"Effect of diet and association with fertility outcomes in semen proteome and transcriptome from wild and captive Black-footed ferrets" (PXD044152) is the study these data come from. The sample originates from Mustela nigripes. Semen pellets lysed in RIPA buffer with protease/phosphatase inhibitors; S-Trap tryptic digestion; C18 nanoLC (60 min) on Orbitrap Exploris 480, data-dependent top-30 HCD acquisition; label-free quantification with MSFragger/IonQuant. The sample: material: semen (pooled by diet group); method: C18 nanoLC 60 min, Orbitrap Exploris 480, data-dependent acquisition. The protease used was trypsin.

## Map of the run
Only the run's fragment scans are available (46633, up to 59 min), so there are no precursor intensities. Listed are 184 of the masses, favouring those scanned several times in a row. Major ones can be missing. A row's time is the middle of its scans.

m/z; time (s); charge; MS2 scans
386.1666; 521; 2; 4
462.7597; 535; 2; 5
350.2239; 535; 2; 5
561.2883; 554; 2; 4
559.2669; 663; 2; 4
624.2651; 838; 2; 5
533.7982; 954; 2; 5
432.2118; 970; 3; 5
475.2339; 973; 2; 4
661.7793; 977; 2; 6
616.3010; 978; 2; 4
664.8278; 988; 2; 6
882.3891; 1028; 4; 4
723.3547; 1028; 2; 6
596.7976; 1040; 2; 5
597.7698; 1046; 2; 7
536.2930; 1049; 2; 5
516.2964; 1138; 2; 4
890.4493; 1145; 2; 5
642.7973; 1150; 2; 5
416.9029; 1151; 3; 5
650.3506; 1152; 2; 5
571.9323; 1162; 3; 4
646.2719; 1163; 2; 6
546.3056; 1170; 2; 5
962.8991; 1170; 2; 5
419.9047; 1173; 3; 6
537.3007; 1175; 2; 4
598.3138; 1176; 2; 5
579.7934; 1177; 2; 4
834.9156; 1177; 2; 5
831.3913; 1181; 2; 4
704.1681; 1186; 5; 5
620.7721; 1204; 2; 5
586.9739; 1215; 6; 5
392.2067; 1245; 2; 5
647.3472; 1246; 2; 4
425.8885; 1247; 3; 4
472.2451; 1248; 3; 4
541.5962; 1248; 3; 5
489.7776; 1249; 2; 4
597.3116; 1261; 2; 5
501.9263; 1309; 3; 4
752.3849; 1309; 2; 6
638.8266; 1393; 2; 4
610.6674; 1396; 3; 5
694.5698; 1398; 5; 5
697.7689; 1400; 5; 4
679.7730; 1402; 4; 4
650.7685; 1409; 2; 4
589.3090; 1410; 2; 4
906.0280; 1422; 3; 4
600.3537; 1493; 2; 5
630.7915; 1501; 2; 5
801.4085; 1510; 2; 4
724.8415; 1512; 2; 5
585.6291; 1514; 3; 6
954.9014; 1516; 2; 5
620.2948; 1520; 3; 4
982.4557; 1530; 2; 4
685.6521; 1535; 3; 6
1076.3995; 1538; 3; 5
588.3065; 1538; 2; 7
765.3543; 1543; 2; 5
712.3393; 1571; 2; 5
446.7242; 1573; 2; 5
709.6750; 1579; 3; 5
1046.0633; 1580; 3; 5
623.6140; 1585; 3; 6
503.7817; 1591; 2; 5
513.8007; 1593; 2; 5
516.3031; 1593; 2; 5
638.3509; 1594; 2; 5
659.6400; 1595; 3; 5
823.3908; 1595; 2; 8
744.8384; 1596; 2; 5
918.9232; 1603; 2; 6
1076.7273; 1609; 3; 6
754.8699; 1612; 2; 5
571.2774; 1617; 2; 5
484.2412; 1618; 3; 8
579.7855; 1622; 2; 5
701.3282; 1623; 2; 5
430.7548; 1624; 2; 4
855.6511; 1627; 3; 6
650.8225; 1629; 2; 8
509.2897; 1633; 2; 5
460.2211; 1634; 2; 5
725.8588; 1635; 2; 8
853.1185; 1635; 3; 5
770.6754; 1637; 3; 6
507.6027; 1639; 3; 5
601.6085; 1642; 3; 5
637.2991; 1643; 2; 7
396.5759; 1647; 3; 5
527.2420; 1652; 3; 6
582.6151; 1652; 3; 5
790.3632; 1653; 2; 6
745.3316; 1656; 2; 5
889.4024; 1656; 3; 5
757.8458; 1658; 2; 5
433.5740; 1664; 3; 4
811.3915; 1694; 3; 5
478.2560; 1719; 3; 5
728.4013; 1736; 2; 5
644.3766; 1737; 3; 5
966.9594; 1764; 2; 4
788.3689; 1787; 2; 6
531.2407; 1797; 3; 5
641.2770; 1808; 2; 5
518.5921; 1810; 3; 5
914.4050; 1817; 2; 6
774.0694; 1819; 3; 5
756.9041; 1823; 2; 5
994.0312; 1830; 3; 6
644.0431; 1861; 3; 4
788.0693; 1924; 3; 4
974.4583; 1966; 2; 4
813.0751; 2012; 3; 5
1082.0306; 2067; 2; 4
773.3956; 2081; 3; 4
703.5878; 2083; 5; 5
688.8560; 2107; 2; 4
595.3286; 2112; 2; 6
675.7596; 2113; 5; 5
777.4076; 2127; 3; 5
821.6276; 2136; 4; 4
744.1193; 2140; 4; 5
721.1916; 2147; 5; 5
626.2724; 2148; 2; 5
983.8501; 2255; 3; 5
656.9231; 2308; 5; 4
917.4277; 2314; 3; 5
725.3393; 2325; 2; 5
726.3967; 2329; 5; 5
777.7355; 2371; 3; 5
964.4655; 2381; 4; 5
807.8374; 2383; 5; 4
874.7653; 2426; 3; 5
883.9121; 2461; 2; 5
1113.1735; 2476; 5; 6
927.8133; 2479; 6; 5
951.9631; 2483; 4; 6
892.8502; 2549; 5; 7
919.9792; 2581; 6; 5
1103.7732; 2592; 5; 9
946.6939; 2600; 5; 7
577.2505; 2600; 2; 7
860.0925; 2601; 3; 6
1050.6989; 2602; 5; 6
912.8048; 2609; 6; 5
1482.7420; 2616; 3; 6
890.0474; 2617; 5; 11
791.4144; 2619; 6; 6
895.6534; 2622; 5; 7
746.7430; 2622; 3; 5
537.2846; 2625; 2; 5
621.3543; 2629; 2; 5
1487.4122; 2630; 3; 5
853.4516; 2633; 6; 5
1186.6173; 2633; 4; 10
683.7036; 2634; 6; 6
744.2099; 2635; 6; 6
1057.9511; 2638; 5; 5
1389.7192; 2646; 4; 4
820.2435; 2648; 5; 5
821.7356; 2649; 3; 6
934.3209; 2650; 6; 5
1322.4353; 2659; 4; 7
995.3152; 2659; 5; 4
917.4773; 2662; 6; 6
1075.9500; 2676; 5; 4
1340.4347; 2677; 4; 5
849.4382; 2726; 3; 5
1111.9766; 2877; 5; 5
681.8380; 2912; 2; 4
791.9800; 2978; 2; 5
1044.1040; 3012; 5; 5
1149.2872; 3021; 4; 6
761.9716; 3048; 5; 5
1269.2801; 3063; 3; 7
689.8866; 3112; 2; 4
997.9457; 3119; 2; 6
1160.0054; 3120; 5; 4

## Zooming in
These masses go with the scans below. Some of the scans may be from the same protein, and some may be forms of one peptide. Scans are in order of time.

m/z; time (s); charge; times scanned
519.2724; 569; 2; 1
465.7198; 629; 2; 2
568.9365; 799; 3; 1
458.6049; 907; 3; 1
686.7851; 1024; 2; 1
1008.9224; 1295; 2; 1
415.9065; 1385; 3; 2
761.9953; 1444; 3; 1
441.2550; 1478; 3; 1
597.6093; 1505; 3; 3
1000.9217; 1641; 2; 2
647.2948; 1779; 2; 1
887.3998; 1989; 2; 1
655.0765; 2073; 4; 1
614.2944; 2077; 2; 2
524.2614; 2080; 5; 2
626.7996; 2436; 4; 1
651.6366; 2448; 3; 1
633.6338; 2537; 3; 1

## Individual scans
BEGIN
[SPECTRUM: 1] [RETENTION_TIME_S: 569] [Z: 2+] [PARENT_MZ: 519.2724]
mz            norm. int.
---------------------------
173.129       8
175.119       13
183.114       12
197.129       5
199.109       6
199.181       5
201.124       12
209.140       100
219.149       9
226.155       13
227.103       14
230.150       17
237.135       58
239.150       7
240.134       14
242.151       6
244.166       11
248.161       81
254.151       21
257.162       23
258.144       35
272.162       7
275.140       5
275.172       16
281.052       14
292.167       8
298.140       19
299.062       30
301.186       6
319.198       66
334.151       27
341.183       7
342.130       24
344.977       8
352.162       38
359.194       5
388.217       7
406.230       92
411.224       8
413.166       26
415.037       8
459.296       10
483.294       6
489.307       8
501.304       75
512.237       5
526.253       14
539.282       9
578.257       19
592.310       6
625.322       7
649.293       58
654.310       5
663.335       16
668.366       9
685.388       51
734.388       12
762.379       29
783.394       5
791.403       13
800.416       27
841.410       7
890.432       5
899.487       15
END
Peptide: HVDPEALQK via the M+1 peak
Confidence in the match: probable
Identified fragments: 209.140 (a2), 230.150 (y4++), 237.135 (b2), 257.162 (y2-H2O), 258.144 (y2-NH3), 275.172 (y2), 298.140 (int. PEA), 334.151 (b3-H2O), 342.130 (int. DPE), 352.162 (b3), 411.224 (int. PEAL), 413.166 (int. DPEA), 459.296 (y4), 539.282 (int. PEALQ), 578.257 (b5), 649.293 (b6), 668.366 (y6-NH3), 685.388 (y6), 734.388 (a7), 762.379 (b7), 783.394 (y7-NH3), 800.416 (y7), 890.432 (b8), 899.487 (y8)

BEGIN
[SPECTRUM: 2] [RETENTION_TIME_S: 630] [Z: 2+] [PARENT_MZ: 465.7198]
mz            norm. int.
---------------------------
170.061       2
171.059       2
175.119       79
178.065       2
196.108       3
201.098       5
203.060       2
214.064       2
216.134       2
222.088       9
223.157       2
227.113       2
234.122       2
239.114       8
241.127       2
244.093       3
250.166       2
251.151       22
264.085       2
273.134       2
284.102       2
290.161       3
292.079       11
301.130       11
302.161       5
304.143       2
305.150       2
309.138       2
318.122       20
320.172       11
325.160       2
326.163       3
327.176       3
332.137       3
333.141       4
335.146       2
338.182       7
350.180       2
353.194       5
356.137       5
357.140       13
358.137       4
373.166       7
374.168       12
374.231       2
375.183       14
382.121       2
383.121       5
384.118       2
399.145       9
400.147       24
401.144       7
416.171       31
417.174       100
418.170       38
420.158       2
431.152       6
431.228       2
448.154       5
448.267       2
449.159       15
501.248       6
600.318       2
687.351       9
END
Peptide: DQSVYYR
Confidence in the match: probable
Source protein: GLIPR1 like 2 (GLIPR1L2, M3Z1A5, Mustela putorius)
Identified fragments: 175.119 (y1), 244.093 (b2), 320.172 (y2-H2O), 338.182 (y2), 501.248 (y3), 600.318 (y4), 687.351 (y5)

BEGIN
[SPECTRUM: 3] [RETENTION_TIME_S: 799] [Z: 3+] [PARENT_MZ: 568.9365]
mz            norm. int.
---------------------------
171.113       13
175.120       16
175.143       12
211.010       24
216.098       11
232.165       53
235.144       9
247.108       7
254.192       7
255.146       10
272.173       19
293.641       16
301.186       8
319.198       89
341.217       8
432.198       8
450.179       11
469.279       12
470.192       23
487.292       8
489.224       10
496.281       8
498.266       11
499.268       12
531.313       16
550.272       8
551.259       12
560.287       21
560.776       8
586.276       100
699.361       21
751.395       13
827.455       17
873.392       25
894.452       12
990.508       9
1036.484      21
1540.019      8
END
Peptide: TPNC(+57.02)NQYKLPGC(+57.02)PR
Confidence in the match: confident
Source protein: Serine protease inhibitor Kazal-type 1 (G9KQY2, Mustela putorius)
Identified fragments: 171.113 (a2), 175.120 (y1), 255.146 (y2-NH3), 272.173 (y2), 293.641 (y5++), 432.198 (y3), 489.224 (y4), 551.259 (b9-H2O++), 586.276 (y5), 699.361 (y6), 827.455 (y7), 990.508 (y8)

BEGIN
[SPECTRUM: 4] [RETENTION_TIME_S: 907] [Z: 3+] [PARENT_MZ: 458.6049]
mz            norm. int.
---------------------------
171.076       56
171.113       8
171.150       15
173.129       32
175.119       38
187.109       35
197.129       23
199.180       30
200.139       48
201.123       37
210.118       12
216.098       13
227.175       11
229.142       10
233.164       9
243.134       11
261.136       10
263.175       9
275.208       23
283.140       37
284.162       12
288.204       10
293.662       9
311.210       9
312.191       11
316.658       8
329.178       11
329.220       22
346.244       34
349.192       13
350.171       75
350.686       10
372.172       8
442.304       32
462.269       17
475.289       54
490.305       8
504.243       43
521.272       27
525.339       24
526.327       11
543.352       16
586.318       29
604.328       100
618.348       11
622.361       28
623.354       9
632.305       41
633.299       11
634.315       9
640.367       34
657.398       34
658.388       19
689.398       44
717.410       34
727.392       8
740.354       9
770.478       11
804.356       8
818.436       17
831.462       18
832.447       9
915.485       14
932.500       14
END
Peptide: KSLLTNLEEAKK
Confidence in the match: confident
Source protein: Clusterin (CLU, M3XP98, Mustela putorius)
Identified fragments: 229.142 (y4-H2O++), 263.175 (b5-H2O++), 275.208 (y2), 293.662 (y5-H2O++), 311.210 (b3-H2O), 312.191 (b3-NH3), 329.220 (b3), 346.244 (y3), 442.304 (b4), 475.289 (y4), 525.339 (b5-H2O), 526.327 (b5-NH3), 543.352 (b5), 586.318 (y5-H2O), 604.328 (y5), 623.354 (y11++), 640.367 (b6-NH3), 657.398 (b6), 717.410 (y6), 770.478 (b7), 831.462 (y7), 915.485 (y8-NH3), 932.500 (y8)

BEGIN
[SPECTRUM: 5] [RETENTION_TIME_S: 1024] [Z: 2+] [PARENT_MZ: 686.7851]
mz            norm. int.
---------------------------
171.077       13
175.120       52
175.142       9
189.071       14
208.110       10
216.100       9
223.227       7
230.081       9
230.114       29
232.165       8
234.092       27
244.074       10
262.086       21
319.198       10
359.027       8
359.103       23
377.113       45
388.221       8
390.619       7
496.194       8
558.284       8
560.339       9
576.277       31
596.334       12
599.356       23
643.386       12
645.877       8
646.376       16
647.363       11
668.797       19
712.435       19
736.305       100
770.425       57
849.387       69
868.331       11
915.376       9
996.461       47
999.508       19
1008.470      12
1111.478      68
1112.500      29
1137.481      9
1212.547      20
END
Peptide: C(+57.02)TDFLC(+57.02)SNAER
Confidence in the match: confident
Source protein: GLIPR1 like 2 (GLIPR1L2, M3Z1A5, Mustela putorius)
Identified fragments: 175.120 (y1), 234.092 (a2), 244.074 (b2-H2O), 262.086 (b2), 359.103 (b3-H2O), 377.113 (b3), 576.277 (y5), 736.305 (y6), 849.387 (y7), 996.461 (y8), 1111.478 (y9), 1212.547 (y10)

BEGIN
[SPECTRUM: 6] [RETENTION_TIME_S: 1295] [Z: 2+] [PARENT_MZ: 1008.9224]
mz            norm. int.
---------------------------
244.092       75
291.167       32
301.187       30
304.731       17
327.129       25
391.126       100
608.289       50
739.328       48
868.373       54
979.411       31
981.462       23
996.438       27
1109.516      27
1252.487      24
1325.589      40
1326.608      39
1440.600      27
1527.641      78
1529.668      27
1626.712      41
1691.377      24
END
Peptide: DQM(+15.99)VSDSELQEMSTEGSK
Confidence in the match: confident
Source protein: Clusterin (CLU, M3XP98, Mustela putorius)
Identified fragments: 244.092 (b2), 291.167 (y3), 327.129 (b3-CH4SO), 391.126 (b3), 608.289 (y6), 739.328 (y7), 868.373 (y8), 979.411 (y9-NH3), 996.438 (y9), 1109.516 (y10), 1325.589 (y12), 1440.600 (y13), 1527.641 (y14), 1626.712 (y15)

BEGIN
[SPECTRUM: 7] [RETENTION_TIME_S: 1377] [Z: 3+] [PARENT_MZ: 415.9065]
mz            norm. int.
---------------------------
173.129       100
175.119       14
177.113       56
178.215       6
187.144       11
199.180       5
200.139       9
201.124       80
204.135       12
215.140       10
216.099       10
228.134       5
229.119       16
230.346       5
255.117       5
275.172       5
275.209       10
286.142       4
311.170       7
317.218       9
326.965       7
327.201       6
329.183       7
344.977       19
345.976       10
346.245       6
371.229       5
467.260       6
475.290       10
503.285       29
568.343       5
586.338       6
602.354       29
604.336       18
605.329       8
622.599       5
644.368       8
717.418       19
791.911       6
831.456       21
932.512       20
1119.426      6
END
Compared with scan 4, this peptide measures about 128.10 Da lighter. Shared peaks include scan 4's y2, y3, y4, y5, y6, y7 and y8. Moved by the same mass: scan 4's b3 to 201.124 (b2 here).
Peptide: SLLTNLEEAKK
Confidence in the match: confident
Source protein: Clusterin (CLU, M3XP98, Mustela putorius)
Identified fragments: 173.129 (a2), 187.144 (int. LT-CO), 200.139 (int. AK), 201.124 (b2), 215.140 (int. LT), 216.099 (int. TN), 228.134 (int. NL), 275.209 (y2), 311.170 (int. LTN-H2O), 329.183 (int. LTN), 346.245 (y3), 475.290 (y4), 604.336 (y5), 717.418 (y6), 831.456 (y7), 932.512 (y8)

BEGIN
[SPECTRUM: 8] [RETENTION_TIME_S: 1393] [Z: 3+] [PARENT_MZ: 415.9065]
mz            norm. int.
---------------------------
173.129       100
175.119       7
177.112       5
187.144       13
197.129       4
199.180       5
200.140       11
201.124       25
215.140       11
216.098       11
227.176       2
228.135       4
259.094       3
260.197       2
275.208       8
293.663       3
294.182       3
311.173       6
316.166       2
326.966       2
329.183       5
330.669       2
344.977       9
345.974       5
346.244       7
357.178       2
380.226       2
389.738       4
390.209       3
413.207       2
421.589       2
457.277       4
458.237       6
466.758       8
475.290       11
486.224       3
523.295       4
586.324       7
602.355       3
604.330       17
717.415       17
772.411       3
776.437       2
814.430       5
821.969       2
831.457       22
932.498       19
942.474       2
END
Same precursor as scan 7 and at about the same time. Recurring here: that scan's b2, y2, y3, y4, y5, y6, y7 and y8.
Peptide: SLLTNLEEAKK
Confidence in the match: confident
Source protein: Clusterin (CLU, M3XP98, Mustela putorius)
Identified fragments: 173.129 (a2), 187.144 (int. LT-CO), 197.129 (int. LT-H2O), 199.180 (int. LL-CO), 200.140 (int. AK), 201.124 (b2), 215.140 (int. LT), 216.098 (int. TN), 227.176 (int. LL), 228.135 (int. NL), 259.094 (int. EE), 275.208 (y2), 293.663 (y5-H2O++), 311.173 (int. LTN-H2O), 329.183 (int. LTN), 346.244 (y3), 357.178 (int. NLE), 457.277 (y4-H2O), 458.237 (y8-NH3++), 466.758 (y8++), 475.290 (y4), 523.295 (y9++), 586.324 (y5-H2O), 604.330 (y5), 717.415 (y6), 814.430 (y7-NH3), 831.457 (y7), 932.498 (y8)

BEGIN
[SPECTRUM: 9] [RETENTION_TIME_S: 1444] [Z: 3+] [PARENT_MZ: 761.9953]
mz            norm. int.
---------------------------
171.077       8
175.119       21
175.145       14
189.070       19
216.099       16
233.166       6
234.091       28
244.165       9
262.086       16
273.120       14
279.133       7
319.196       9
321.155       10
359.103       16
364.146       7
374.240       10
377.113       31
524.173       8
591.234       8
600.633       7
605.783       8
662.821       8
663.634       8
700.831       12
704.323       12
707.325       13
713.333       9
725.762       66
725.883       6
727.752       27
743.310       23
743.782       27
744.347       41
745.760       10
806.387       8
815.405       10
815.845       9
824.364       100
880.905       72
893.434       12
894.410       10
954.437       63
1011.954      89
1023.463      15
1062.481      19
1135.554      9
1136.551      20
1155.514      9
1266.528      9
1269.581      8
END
Compared with scan 5, this peptide measures about 911.41 Da heavier. Shared peaks include scan 5's b2, b3 and y1.
Peptide: C(+57.02)TDFLC(+57.02)SNAERDQSVYYR
Confidence in the match: confident
Source protein: GLIPR1 like 2 (GLIPR1L2, M3Z1A5, Mustela putorius)
Identified fragments: 175.119 (y1), 234.091 (a2), 262.086 (b2), 321.155 (y2-NH3), 359.103 (b3-H2O), 377.113 (b3), 700.831 (y11++), 744.347 (y12++), 815.405 (y6), 815.845 (y13-NH3++), 824.364 (y13++), 880.905 (y14++), 954.437 (y15++), 1011.954 (y16++), 1062.481 (y17++), 1269.581 (y10-NH3)
Another precursor seems to contribute: NTGILESVTEQDSK, 2+, precursor 760.88. Ions: 216.099 (b2), 273.120 (b3), 707.325 (y6), 806.387 (y7), 1135.554 (y10)

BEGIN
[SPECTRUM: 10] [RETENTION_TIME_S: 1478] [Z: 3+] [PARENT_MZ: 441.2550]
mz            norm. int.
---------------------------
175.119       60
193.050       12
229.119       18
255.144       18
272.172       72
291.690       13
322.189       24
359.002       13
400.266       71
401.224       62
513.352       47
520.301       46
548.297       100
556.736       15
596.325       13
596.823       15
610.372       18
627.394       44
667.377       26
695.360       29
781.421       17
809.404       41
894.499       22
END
Peptide: RPFFFNIKPR
Confidence in the match: confident
Source protein: Clusterin (CLU, M3XP98, Mustela putorius)
Identified fragments: 175.119 (y1), 255.144 (y2-NH3), 272.172 (y2), 400.266 (y3), 401.224 (b3), 513.352 (y4), 520.301 (a4), 548.297 (b4), 610.372 (y5-NH3), 627.394 (y5), 695.360 (b5), 809.404 (b6)

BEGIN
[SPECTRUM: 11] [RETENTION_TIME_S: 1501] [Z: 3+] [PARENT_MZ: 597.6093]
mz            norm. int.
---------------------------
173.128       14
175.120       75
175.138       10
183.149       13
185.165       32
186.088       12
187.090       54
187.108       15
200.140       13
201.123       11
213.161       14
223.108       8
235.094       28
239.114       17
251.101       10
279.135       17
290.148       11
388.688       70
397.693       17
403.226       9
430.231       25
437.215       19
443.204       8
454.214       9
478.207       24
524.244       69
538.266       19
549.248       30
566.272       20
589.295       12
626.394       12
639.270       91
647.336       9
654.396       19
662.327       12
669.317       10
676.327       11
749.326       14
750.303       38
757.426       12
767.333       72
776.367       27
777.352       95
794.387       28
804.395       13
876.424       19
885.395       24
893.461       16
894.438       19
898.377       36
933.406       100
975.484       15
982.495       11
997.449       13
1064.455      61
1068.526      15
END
Peptide: QQTHALDVMQDSFDR
Confidence in the match: confident
Source protein: Clusterin (CLU, M3XP98, Mustela putorius)
Identified fragments: 175.120 (y1), 239.114 (b2-H2O), 290.148 (y2), 388.688 (b7-H2O++), 397.693 (b7++), 437.215 (y3), 478.207 (b4-NH3), 524.244 (y4), 549.248 (b5-NH3), 566.272 (b5), 639.270 (y5), 662.327 (b6-NH3), 749.326 (y6-H2O), 750.303 (y6-NH3), 767.333 (y6), 776.367 (b7-H2O), 777.352 (b7-NH3), 794.387 (b7), 876.424 (b8-NH3), 893.461 (b8), 898.377 (y7), 997.449 (y8)

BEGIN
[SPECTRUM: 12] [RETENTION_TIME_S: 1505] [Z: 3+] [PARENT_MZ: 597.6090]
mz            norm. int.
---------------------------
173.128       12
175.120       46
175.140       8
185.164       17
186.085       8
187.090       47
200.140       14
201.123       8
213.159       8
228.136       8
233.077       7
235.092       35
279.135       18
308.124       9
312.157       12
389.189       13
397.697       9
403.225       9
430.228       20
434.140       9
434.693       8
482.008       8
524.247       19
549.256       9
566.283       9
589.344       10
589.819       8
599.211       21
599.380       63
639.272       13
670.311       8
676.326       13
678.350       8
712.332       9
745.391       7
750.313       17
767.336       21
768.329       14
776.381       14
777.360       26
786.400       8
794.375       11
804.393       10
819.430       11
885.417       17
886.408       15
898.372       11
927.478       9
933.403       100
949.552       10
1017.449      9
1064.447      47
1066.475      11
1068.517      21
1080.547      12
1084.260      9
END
The same precursor as scan 11 and at about the same time. The peaks in common include that scan's b7, b7++, y1, y4, y5, y6 and y7.
Peptide: QQTHALDVMQDSFDR
Confidence in the match: probable
Source protein: Clusterin (CLU, M3XP98, Mustela putorius)
Identified fragments: 175.120 (y1), 397.697 (b7++), 524.247 (y4), 639.272 (y5), 750.313 (y6-NH3), 767.336 (y6), 776.381 (b7-H2O), 777.360 (b7-NH3), 794.375 (b7), 898.372 (y7)

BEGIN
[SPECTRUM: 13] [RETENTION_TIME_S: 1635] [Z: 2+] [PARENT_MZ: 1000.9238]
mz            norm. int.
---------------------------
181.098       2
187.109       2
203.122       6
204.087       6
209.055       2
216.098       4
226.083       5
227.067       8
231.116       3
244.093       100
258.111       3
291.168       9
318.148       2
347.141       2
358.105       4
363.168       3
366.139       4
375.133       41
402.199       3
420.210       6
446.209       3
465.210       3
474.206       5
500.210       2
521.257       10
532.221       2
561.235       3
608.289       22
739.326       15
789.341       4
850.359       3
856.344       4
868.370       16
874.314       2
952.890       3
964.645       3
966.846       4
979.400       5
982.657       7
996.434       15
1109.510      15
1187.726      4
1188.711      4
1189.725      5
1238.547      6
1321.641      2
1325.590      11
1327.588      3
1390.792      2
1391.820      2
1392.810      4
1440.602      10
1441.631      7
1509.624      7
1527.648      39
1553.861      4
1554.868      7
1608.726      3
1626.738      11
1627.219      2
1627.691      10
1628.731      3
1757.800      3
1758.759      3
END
Against scan 6, this peptide measures about 16.00 Da lighter. Shared peaks include that scan's y7, y8, y9, y10, y12, y13, y14 and y15. Moved by the same mass: that scan's b3 to 375.133.
Peptide: DQMVSDSELQEMSTEGSK
Confidence in the match: confident
Source protein: Clusterin (CLU, M3XP98, Mustela putorius)
Identified fragments: 187.109 (int. VS), 203.122 (int. MV-CO), 216.098 (a2), 226.083 (b2-H2O), 227.067 (b2-NH3), 231.116 (int. MV), 244.093 (b2), 291.168 (y3), 318.148 (int. MVS), 347.141 (a3), 358.105 (b3-NH3), 375.133 (b3), 402.199 (y4-H2O), 420.210 (y4), 446.209 (a4), 474.206 (b4), 521.257 (y5), 561.235 (b5), 608.289 (y6), 739.326 (y7), 850.359 (y8-H2O), 868.370 (y8), 874.314 (b8-H2O), 979.400 (y9-NH3), 996.434 (y9), 1109.510 (y10), 1238.547 (y11), 1325.590 (y12), 1440.602 (y13), 1509.624 (y14-H2O), 1527.648 (y14), 1608.726 (y15-H2O), 1626.738 (y15)

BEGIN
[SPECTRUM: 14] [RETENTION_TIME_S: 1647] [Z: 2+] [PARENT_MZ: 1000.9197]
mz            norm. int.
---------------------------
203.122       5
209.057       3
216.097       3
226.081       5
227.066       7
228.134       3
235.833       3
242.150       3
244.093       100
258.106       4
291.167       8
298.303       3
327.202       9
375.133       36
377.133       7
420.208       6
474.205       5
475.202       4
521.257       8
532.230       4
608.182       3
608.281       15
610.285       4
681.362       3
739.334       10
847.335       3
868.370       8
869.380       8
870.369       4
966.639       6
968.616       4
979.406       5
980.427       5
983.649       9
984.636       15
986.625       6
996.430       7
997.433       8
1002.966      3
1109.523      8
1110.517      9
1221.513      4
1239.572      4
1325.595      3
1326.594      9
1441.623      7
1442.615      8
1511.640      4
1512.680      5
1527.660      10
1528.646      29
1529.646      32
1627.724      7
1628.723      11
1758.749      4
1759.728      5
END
Same precursor as scan 13 and at about the same time. Recurring here: that scan's y5, y6, y7, y8, y9, y10, y12 and y14.
Peptide: DQMVSDSELQEMSTEGSK
Confidence in the match: confident
Source protein: Clusterin (CLU, M3XP98, Mustela putorius)
Identified fragments: 216.097 (a2), 226.081 (b2-H2O), 227.066 (b2-NH3), 242.150 (int. LQ), 244.093 (b2), 258.106 (int. QE), 291.167 (y3), 375.133 (b3), 420.208 (y4), 474.205 (b4), 521.257 (y5), 608.281 (y6), 739.334 (y7), 868.370 (y8), 869.380 (y8 M+1), 870.369 (y16-H2O++), 979.406 (y9-NH3), 996.430 (y9), 997.433 (y9 M+1), 1109.523 (y10), 1110.517 (y10 M+1), 1325.595 (y12), 1527.660 (y14)

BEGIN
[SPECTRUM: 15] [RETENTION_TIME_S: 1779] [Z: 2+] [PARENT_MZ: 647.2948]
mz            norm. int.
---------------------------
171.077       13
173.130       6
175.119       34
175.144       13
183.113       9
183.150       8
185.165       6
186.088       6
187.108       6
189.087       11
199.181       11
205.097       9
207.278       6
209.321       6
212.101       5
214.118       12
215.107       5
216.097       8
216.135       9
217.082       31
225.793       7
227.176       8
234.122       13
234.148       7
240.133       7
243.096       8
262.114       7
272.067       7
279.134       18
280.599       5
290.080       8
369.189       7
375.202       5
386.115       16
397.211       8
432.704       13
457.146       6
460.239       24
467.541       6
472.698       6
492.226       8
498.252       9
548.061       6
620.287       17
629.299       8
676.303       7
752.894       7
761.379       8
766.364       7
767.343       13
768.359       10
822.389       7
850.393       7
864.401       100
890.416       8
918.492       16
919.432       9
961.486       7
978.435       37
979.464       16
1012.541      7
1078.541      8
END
Peptide: TDVNPFQAMDR
Confidence in the match: probable
Source protein: Myeloid leukemia factor 1 (MLF1, M3XUS5, Mustela putorius)
Identified fragments: 175.119 (y1), 189.087 (a2), 217.082 (b2), 432.704 (y7++), 492.226 (y4), 620.287 (y5), 767.343 (y6), 864.401 (y7), 978.435 (y8)

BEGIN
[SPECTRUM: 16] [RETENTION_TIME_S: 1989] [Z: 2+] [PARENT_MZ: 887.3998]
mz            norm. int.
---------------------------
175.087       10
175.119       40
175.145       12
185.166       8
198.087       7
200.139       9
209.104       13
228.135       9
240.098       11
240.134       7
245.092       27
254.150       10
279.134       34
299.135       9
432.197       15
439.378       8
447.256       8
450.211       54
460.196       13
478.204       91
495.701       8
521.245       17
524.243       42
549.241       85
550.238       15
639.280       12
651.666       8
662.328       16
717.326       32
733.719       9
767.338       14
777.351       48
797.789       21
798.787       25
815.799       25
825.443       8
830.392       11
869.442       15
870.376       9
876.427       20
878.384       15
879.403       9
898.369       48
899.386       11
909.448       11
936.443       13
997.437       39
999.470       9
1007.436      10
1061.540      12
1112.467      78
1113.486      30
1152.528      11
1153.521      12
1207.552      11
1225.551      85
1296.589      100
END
Against scan 12, this peptide measures about 17.02 Da lighter. Recurring here: scan 12's y1, y4, y5, y6 and y7. Moved by the same mass: that scan's b7 to 777.351.
Peptide: (-17.03)-QQTHALDVMQDSFDR
Confidence in the match: confident
Source protein: Clusterin (CLU, M3XP98, Mustela putorius)
Identified fragments: 175.119 (y1), 209.104 (int. HA), 240.098 (b2), 450.211 (a4), 460.196 (b4-H2O), 478.204 (b4), 521.245 (a5), 524.243 (y4), 549.241 (b5), 639.280 (y5), 662.328 (b6), 717.326 (y12++), 767.338 (y6), 777.351 (b7), 876.427 (b8), 878.384 (prec-H2O++), 898.369 (y7), 997.437 (y8), 1112.467 (y9), 1207.552 (y10-H2O), 1225.551 (y10), 1296.589 (y11)

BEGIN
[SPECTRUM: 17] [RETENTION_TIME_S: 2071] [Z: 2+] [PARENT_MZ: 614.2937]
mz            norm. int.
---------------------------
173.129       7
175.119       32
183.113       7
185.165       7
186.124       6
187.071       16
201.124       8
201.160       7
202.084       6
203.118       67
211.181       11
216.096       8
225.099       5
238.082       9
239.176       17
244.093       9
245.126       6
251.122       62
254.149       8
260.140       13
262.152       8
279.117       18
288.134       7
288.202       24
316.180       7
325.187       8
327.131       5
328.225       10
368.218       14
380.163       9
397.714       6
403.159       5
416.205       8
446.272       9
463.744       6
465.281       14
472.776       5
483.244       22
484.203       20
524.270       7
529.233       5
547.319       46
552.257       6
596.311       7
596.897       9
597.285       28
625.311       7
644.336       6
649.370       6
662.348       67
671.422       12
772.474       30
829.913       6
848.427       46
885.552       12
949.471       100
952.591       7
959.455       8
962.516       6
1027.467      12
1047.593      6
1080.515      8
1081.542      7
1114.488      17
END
Peptide: FMTWDTALSR
Confidence in the match: confident
Source protein: GLIPR1 like 2 (GLIPR1L2, M3Z1A5, Mustela putorius)
Identified fragments: 173.129 (int. LS-CO), 175.119 (y1), 183.113 (int. LS-H2O), 201.124 (int. LS), 245.126 (y2-NH3), 251.122 (a2), 260.140 (int. TW-CO), 262.152 (y2), 279.117 (b2), 288.134 (int. TW), 380.163 (b3), 403.159 (int. TWD), 416.205 (y7-NH3++), 446.272 (y4), 547.319 (y5), 644.336 (y6-H2O), 662.348 (y6), 848.427 (y7), 949.471 (y8), 1080.515 (y9)

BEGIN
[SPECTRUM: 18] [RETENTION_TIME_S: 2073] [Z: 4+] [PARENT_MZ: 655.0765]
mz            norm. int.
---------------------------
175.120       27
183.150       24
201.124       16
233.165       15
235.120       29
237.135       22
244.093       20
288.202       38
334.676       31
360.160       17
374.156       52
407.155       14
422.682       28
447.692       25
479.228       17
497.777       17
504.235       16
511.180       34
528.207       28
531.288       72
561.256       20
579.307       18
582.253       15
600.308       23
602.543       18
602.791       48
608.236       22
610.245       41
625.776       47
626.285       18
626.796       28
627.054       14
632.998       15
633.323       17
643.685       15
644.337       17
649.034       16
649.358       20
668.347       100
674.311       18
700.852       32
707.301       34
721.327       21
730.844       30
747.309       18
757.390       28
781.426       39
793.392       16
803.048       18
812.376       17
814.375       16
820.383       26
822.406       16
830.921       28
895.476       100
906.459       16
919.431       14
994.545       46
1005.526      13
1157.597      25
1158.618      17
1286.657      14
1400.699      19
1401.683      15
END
Peptide: LPHEEDVHFINEYVNLHNELR
Confidence in the match: confident
Source protein: GLIPR1 like 2 (GLIPR1L2, M3Z1A5, Mustela putorius)
Identified fragments: 175.120 (y1), 183.150 (a2), 235.120 (int. PH), 237.135 (int. VH), 244.093 (int. NE), 288.202 (y2), 334.676 (y5++), 407.155 (int. NEY), 479.228 (b8++), 497.777 (y8++), 511.180 (int. HEED), 531.288 (y4), 579.307 (y9++), 602.543 (y19++++), 602.791 (y19++++ M+1), 608.236 (int. PHEED), 632.998 (y15+++), 668.347 (y5), 700.852 (y11++), 707.301 (int. PHEEDV), 721.327 (b6), 730.844 (b12++), 757.390 (y12++), 781.426 (y6), 803.048 (y19+++), 812.376 (b13++), 820.383 (b7), 822.406 (y13-NH3++), 830.921 (y13++), 895.476 (y7), 994.545 (y8), 1157.597 (y9), 1286.657 (y10), 1400.699 (y11)

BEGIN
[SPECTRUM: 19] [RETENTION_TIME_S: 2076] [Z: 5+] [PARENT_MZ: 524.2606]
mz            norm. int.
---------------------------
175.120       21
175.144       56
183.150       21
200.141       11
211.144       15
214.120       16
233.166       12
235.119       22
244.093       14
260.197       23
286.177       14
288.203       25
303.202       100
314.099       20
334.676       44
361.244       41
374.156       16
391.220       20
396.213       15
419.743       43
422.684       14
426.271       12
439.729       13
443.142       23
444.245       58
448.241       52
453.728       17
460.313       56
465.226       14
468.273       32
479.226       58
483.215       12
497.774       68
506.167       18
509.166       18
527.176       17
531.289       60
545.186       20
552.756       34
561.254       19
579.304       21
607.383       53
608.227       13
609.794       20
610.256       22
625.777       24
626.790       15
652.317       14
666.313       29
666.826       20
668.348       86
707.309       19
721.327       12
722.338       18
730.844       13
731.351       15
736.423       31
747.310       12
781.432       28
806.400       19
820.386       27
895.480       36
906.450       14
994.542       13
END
Same neutral mass as scan 18, in a different charge state and at about the same time. Shared peaks include that scan's y4, y5, y5++, y6, y7, y8, y8++ and y9++.
Peptide: LPHEEDVHFINEYVNLHNELR
Confidence in the match: confident
Source protein: GLIPR1 like 2 (GLIPR1L2, M3Z1A5, Mustela putorius)
Identified fragments: 175.120 (y1), 183.150 (a2), 211.144 (b2), 214.120 (int. VN), 235.119 (int. PH), 244.093 (int. NE), 288.203 (y2), 334.676 (y5++), 391.220 (y6++), 439.729 (y7-NH3++), 448.241 (y7++), 479.226 (b8++), 497.774 (y8++), 531.289 (y4), 552.756 (b9++), 579.304 (y9++), 608.227 (int. PHEED), 666.313 (b11++), 668.348 (y5), 722.338 (b12-NH3++), 730.844 (b12++), 731.351 (b12++ M+1), 781.432 (y6), 820.386 (b7), 895.480 (y7), 994.542 (y8)

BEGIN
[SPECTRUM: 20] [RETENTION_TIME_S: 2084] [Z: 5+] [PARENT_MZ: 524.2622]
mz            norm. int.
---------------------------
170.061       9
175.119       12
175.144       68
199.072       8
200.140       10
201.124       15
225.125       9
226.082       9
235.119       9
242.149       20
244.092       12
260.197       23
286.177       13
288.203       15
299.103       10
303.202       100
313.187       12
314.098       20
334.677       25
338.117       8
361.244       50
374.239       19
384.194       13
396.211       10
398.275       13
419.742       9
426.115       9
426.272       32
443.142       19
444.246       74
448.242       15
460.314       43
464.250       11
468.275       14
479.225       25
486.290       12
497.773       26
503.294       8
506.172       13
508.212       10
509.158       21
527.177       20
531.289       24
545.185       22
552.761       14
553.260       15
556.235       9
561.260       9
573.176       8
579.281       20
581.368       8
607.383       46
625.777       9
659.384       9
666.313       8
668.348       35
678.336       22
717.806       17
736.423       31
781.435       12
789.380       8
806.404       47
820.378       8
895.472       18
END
The same neutral mass as scan 18, in a different charge state and at about the same time. Shared peaks include that scan's y1, y2, y4, y5, y5++, y6, y7 and y8++.
Peptide: LPHEEDVHFINEYVNLHNELR
Confidence in the match: confident
Source protein: GLIPR1 like 2 (GLIPR1L2, M3Z1A5, Mustela putorius)
Identified fragments: 175.119 (y1), 288.203 (y2), 334.677 (y5++), 448.242 (y7++), 479.225 (b8++), 497.773 (y8++), 531.289 (y4), 552.761 (b9++), 553.260 (b9++ M+1), 666.313 (b11++), 668.348 (y5), 781.435 (y6), 820.378 (b7), 895.472 (y7)

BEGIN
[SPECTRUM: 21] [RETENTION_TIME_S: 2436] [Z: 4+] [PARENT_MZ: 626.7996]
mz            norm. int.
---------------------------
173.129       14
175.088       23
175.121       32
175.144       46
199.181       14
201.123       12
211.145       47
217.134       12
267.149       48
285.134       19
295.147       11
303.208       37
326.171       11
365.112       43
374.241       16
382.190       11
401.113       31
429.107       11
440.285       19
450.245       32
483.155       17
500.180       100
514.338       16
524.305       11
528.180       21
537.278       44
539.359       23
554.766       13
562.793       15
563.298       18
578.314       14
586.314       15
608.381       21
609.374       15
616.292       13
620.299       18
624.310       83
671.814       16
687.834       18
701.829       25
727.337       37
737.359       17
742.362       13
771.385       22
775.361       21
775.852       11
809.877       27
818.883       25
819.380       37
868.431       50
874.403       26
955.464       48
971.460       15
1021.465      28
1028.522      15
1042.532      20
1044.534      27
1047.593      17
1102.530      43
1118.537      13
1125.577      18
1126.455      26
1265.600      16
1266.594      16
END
Peptide: FFTREPQDPFHFSPFSSFQR
Confidence in the match: confident
Source protein: Clusterin (CLU, M3XP98, Mustela putorius)
Identified fragments: 175.121 (y1), 267.149 (a2), 295.147 (b2), 382.190 (int. PFH), 450.245 (y3), 537.278 (y4), 616.292 (int. PFHFS), 620.299 (y10++), 624.310 (y5), 701.829 (b11++), 737.359 (y18+++), 742.362 (y12++), 771.385 (y6), 775.361 (b12++), 809.877 (b13-H2O++), 818.883 (b13++), 819.380 (b13++ M+1), 868.431 (y7), 955.464 (y8), 1021.465 (b8), 1102.530 (y9), 1118.537 (b9), 1265.600 (b10), 1266.594 (b10 M+1)

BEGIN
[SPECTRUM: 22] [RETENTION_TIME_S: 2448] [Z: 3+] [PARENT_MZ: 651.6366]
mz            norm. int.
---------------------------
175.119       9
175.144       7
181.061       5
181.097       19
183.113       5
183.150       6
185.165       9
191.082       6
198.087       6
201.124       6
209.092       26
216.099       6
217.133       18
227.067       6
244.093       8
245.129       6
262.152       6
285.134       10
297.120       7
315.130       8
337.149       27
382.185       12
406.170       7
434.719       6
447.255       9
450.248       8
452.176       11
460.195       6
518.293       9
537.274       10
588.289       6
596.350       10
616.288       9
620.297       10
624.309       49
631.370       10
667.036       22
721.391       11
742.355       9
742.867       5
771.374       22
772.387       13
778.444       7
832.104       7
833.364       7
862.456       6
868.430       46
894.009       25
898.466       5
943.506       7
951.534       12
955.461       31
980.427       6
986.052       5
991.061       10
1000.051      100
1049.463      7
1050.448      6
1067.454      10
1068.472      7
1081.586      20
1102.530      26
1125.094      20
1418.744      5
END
Compared with scan 21, the neutral mass is about 551.28 Da lighter. Recurring here: scan 21's y4, y5, y6, y7, y8, y9, y10++ and y12++.
Peptide: EPQDPFHFSPFSSFQR
Confidence in the match: confident
Source protein: Clusterin (CLU, M3XP98, Mustela putorius)
Identified fragments: 175.119 (y1), 209.092 (b2-H2O), 337.149 (b3-H2O), 382.185 (int. PFH), 434.719 (y7++), 450.248 (y3), 452.176 (b4-H2O), 537.274 (y4), 616.288 (int. PFHFS), 620.297 (y10++), 624.309 (y5), 742.355 (y12++), 771.374 (y6), 833.364 (b7-H2O), 868.430 (y7), 955.461 (y8), 980.427 (b8-H2O), 1067.454 (b9-H2O), 1102.530 (y9)
Another precursor seems to contribute: AKDINQEVYNFLATAGAK, 3+, precursor 651.68. Ions: 447.255 (y5), 518.293 (y6), 778.444 (y8), 898.466 (b8)

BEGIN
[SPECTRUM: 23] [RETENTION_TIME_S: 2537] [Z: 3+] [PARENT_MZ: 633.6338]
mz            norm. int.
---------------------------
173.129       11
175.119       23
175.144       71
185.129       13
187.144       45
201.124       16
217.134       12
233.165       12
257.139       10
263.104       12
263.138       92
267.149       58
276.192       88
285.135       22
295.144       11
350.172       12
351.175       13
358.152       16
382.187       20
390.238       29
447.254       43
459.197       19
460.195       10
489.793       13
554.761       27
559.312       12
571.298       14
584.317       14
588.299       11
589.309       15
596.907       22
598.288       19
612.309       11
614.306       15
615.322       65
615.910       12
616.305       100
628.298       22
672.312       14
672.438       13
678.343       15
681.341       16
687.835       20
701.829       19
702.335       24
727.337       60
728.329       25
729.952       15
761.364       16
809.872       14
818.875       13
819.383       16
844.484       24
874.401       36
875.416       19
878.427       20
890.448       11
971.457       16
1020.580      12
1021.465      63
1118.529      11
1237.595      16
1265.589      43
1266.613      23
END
Against scan 21, this peptide measures about 605.29 Da lighter. Recurring here: that scan's b2, b8, b9, b10, b11++ and b13++. Moved by the same mass: scan 21's y7 to 263.138 (y2 here), y8 to 350.172 (y3 here).
Peptide: FFTREPQDPFHFSPF
Confidence in the match: confident
Source protein: Clusterin (CLU, M3XP98, Mustela putorius)
Identified fragments: 263.138 (y2), 267.149 (a2), 295.144 (b2), 350.172 (y3), 382.187 (y6-H2O++), 681.341 (b5), 701.829 (b11++), 702.335 (b11++ M+1), 761.364 (b6-NH3), 809.872 (b13-H2O++), 818.875 (b13++), 819.383 (b13++ M+1), 878.427 (y7), 1021.465 (b8), 1118.529 (b9), 1237.595 (a10), 1265.589 (b10)

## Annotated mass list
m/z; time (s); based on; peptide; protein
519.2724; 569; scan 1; HVDPEALQK via the M+1 peak; -
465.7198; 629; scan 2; DQSVYYR; GLIPR1L2
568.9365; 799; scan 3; TPNC(+57.02)NQYKLPGC(+57.02)PR; Serine protease inhibitor Kazal-type 1 (G9KQY2)
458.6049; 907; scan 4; KSLLTNLEEAKK; CLU
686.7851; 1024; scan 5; C(+57.02)TDFLC(+57.02)SNAER; GLIPR1L2
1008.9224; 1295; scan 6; DQM(+15.99)VSDSELQEMSTEGSK; CLU
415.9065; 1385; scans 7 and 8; SLLTNLEEAKK; CLU
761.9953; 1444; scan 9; C(+57.02)TDFLC(+57.02)SNAERDQSVYYR; GLIPR1L2
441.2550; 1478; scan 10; RPFFFNIKPR; CLU
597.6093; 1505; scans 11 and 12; QQTHALDVMQDSFDR; CLU
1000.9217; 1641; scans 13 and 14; DQMVSDSELQEMSTEGSK; CLU
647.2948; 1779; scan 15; TDVNPFQAMDR; MLF1
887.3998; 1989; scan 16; (-17.03)-QQTHALDVMQDSFDR; CLU
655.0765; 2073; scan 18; LPHEEDVHFINEYVNLHNELR; GLIPR1L2
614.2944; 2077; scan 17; FMTWDTALSR; GLIPR1L2
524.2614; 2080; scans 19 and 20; LPHEEDVHFINEYVNLHNELR; GLIPR1L2
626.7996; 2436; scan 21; FFTREPQDPFHFSPFSSFQR; CLU
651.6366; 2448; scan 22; EPQDPFHFSPFSSFQR; CLU
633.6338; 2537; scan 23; FFTREPQDPFHFSPF; CLU

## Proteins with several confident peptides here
- Scans 2, 5, 9, 17, 18, 19 and 20: 5 peptides of GLIPR1 like 2 (GLIPR1L2, M3Z1A5, Mustela putorius). These scans cover residues 39-59, 71-80 and 212-229 of its 354 residues.
- Scans 4, 6, 7, 8, 10, 11, 12, 13, 14, 16, 21, 22 and 23: 8 peptides of Clusterin (CLU, M3XP98, Mustela putorius). These scans cover residues 38-55, 83-94, 183-197 and 210-239 of its 462 residues.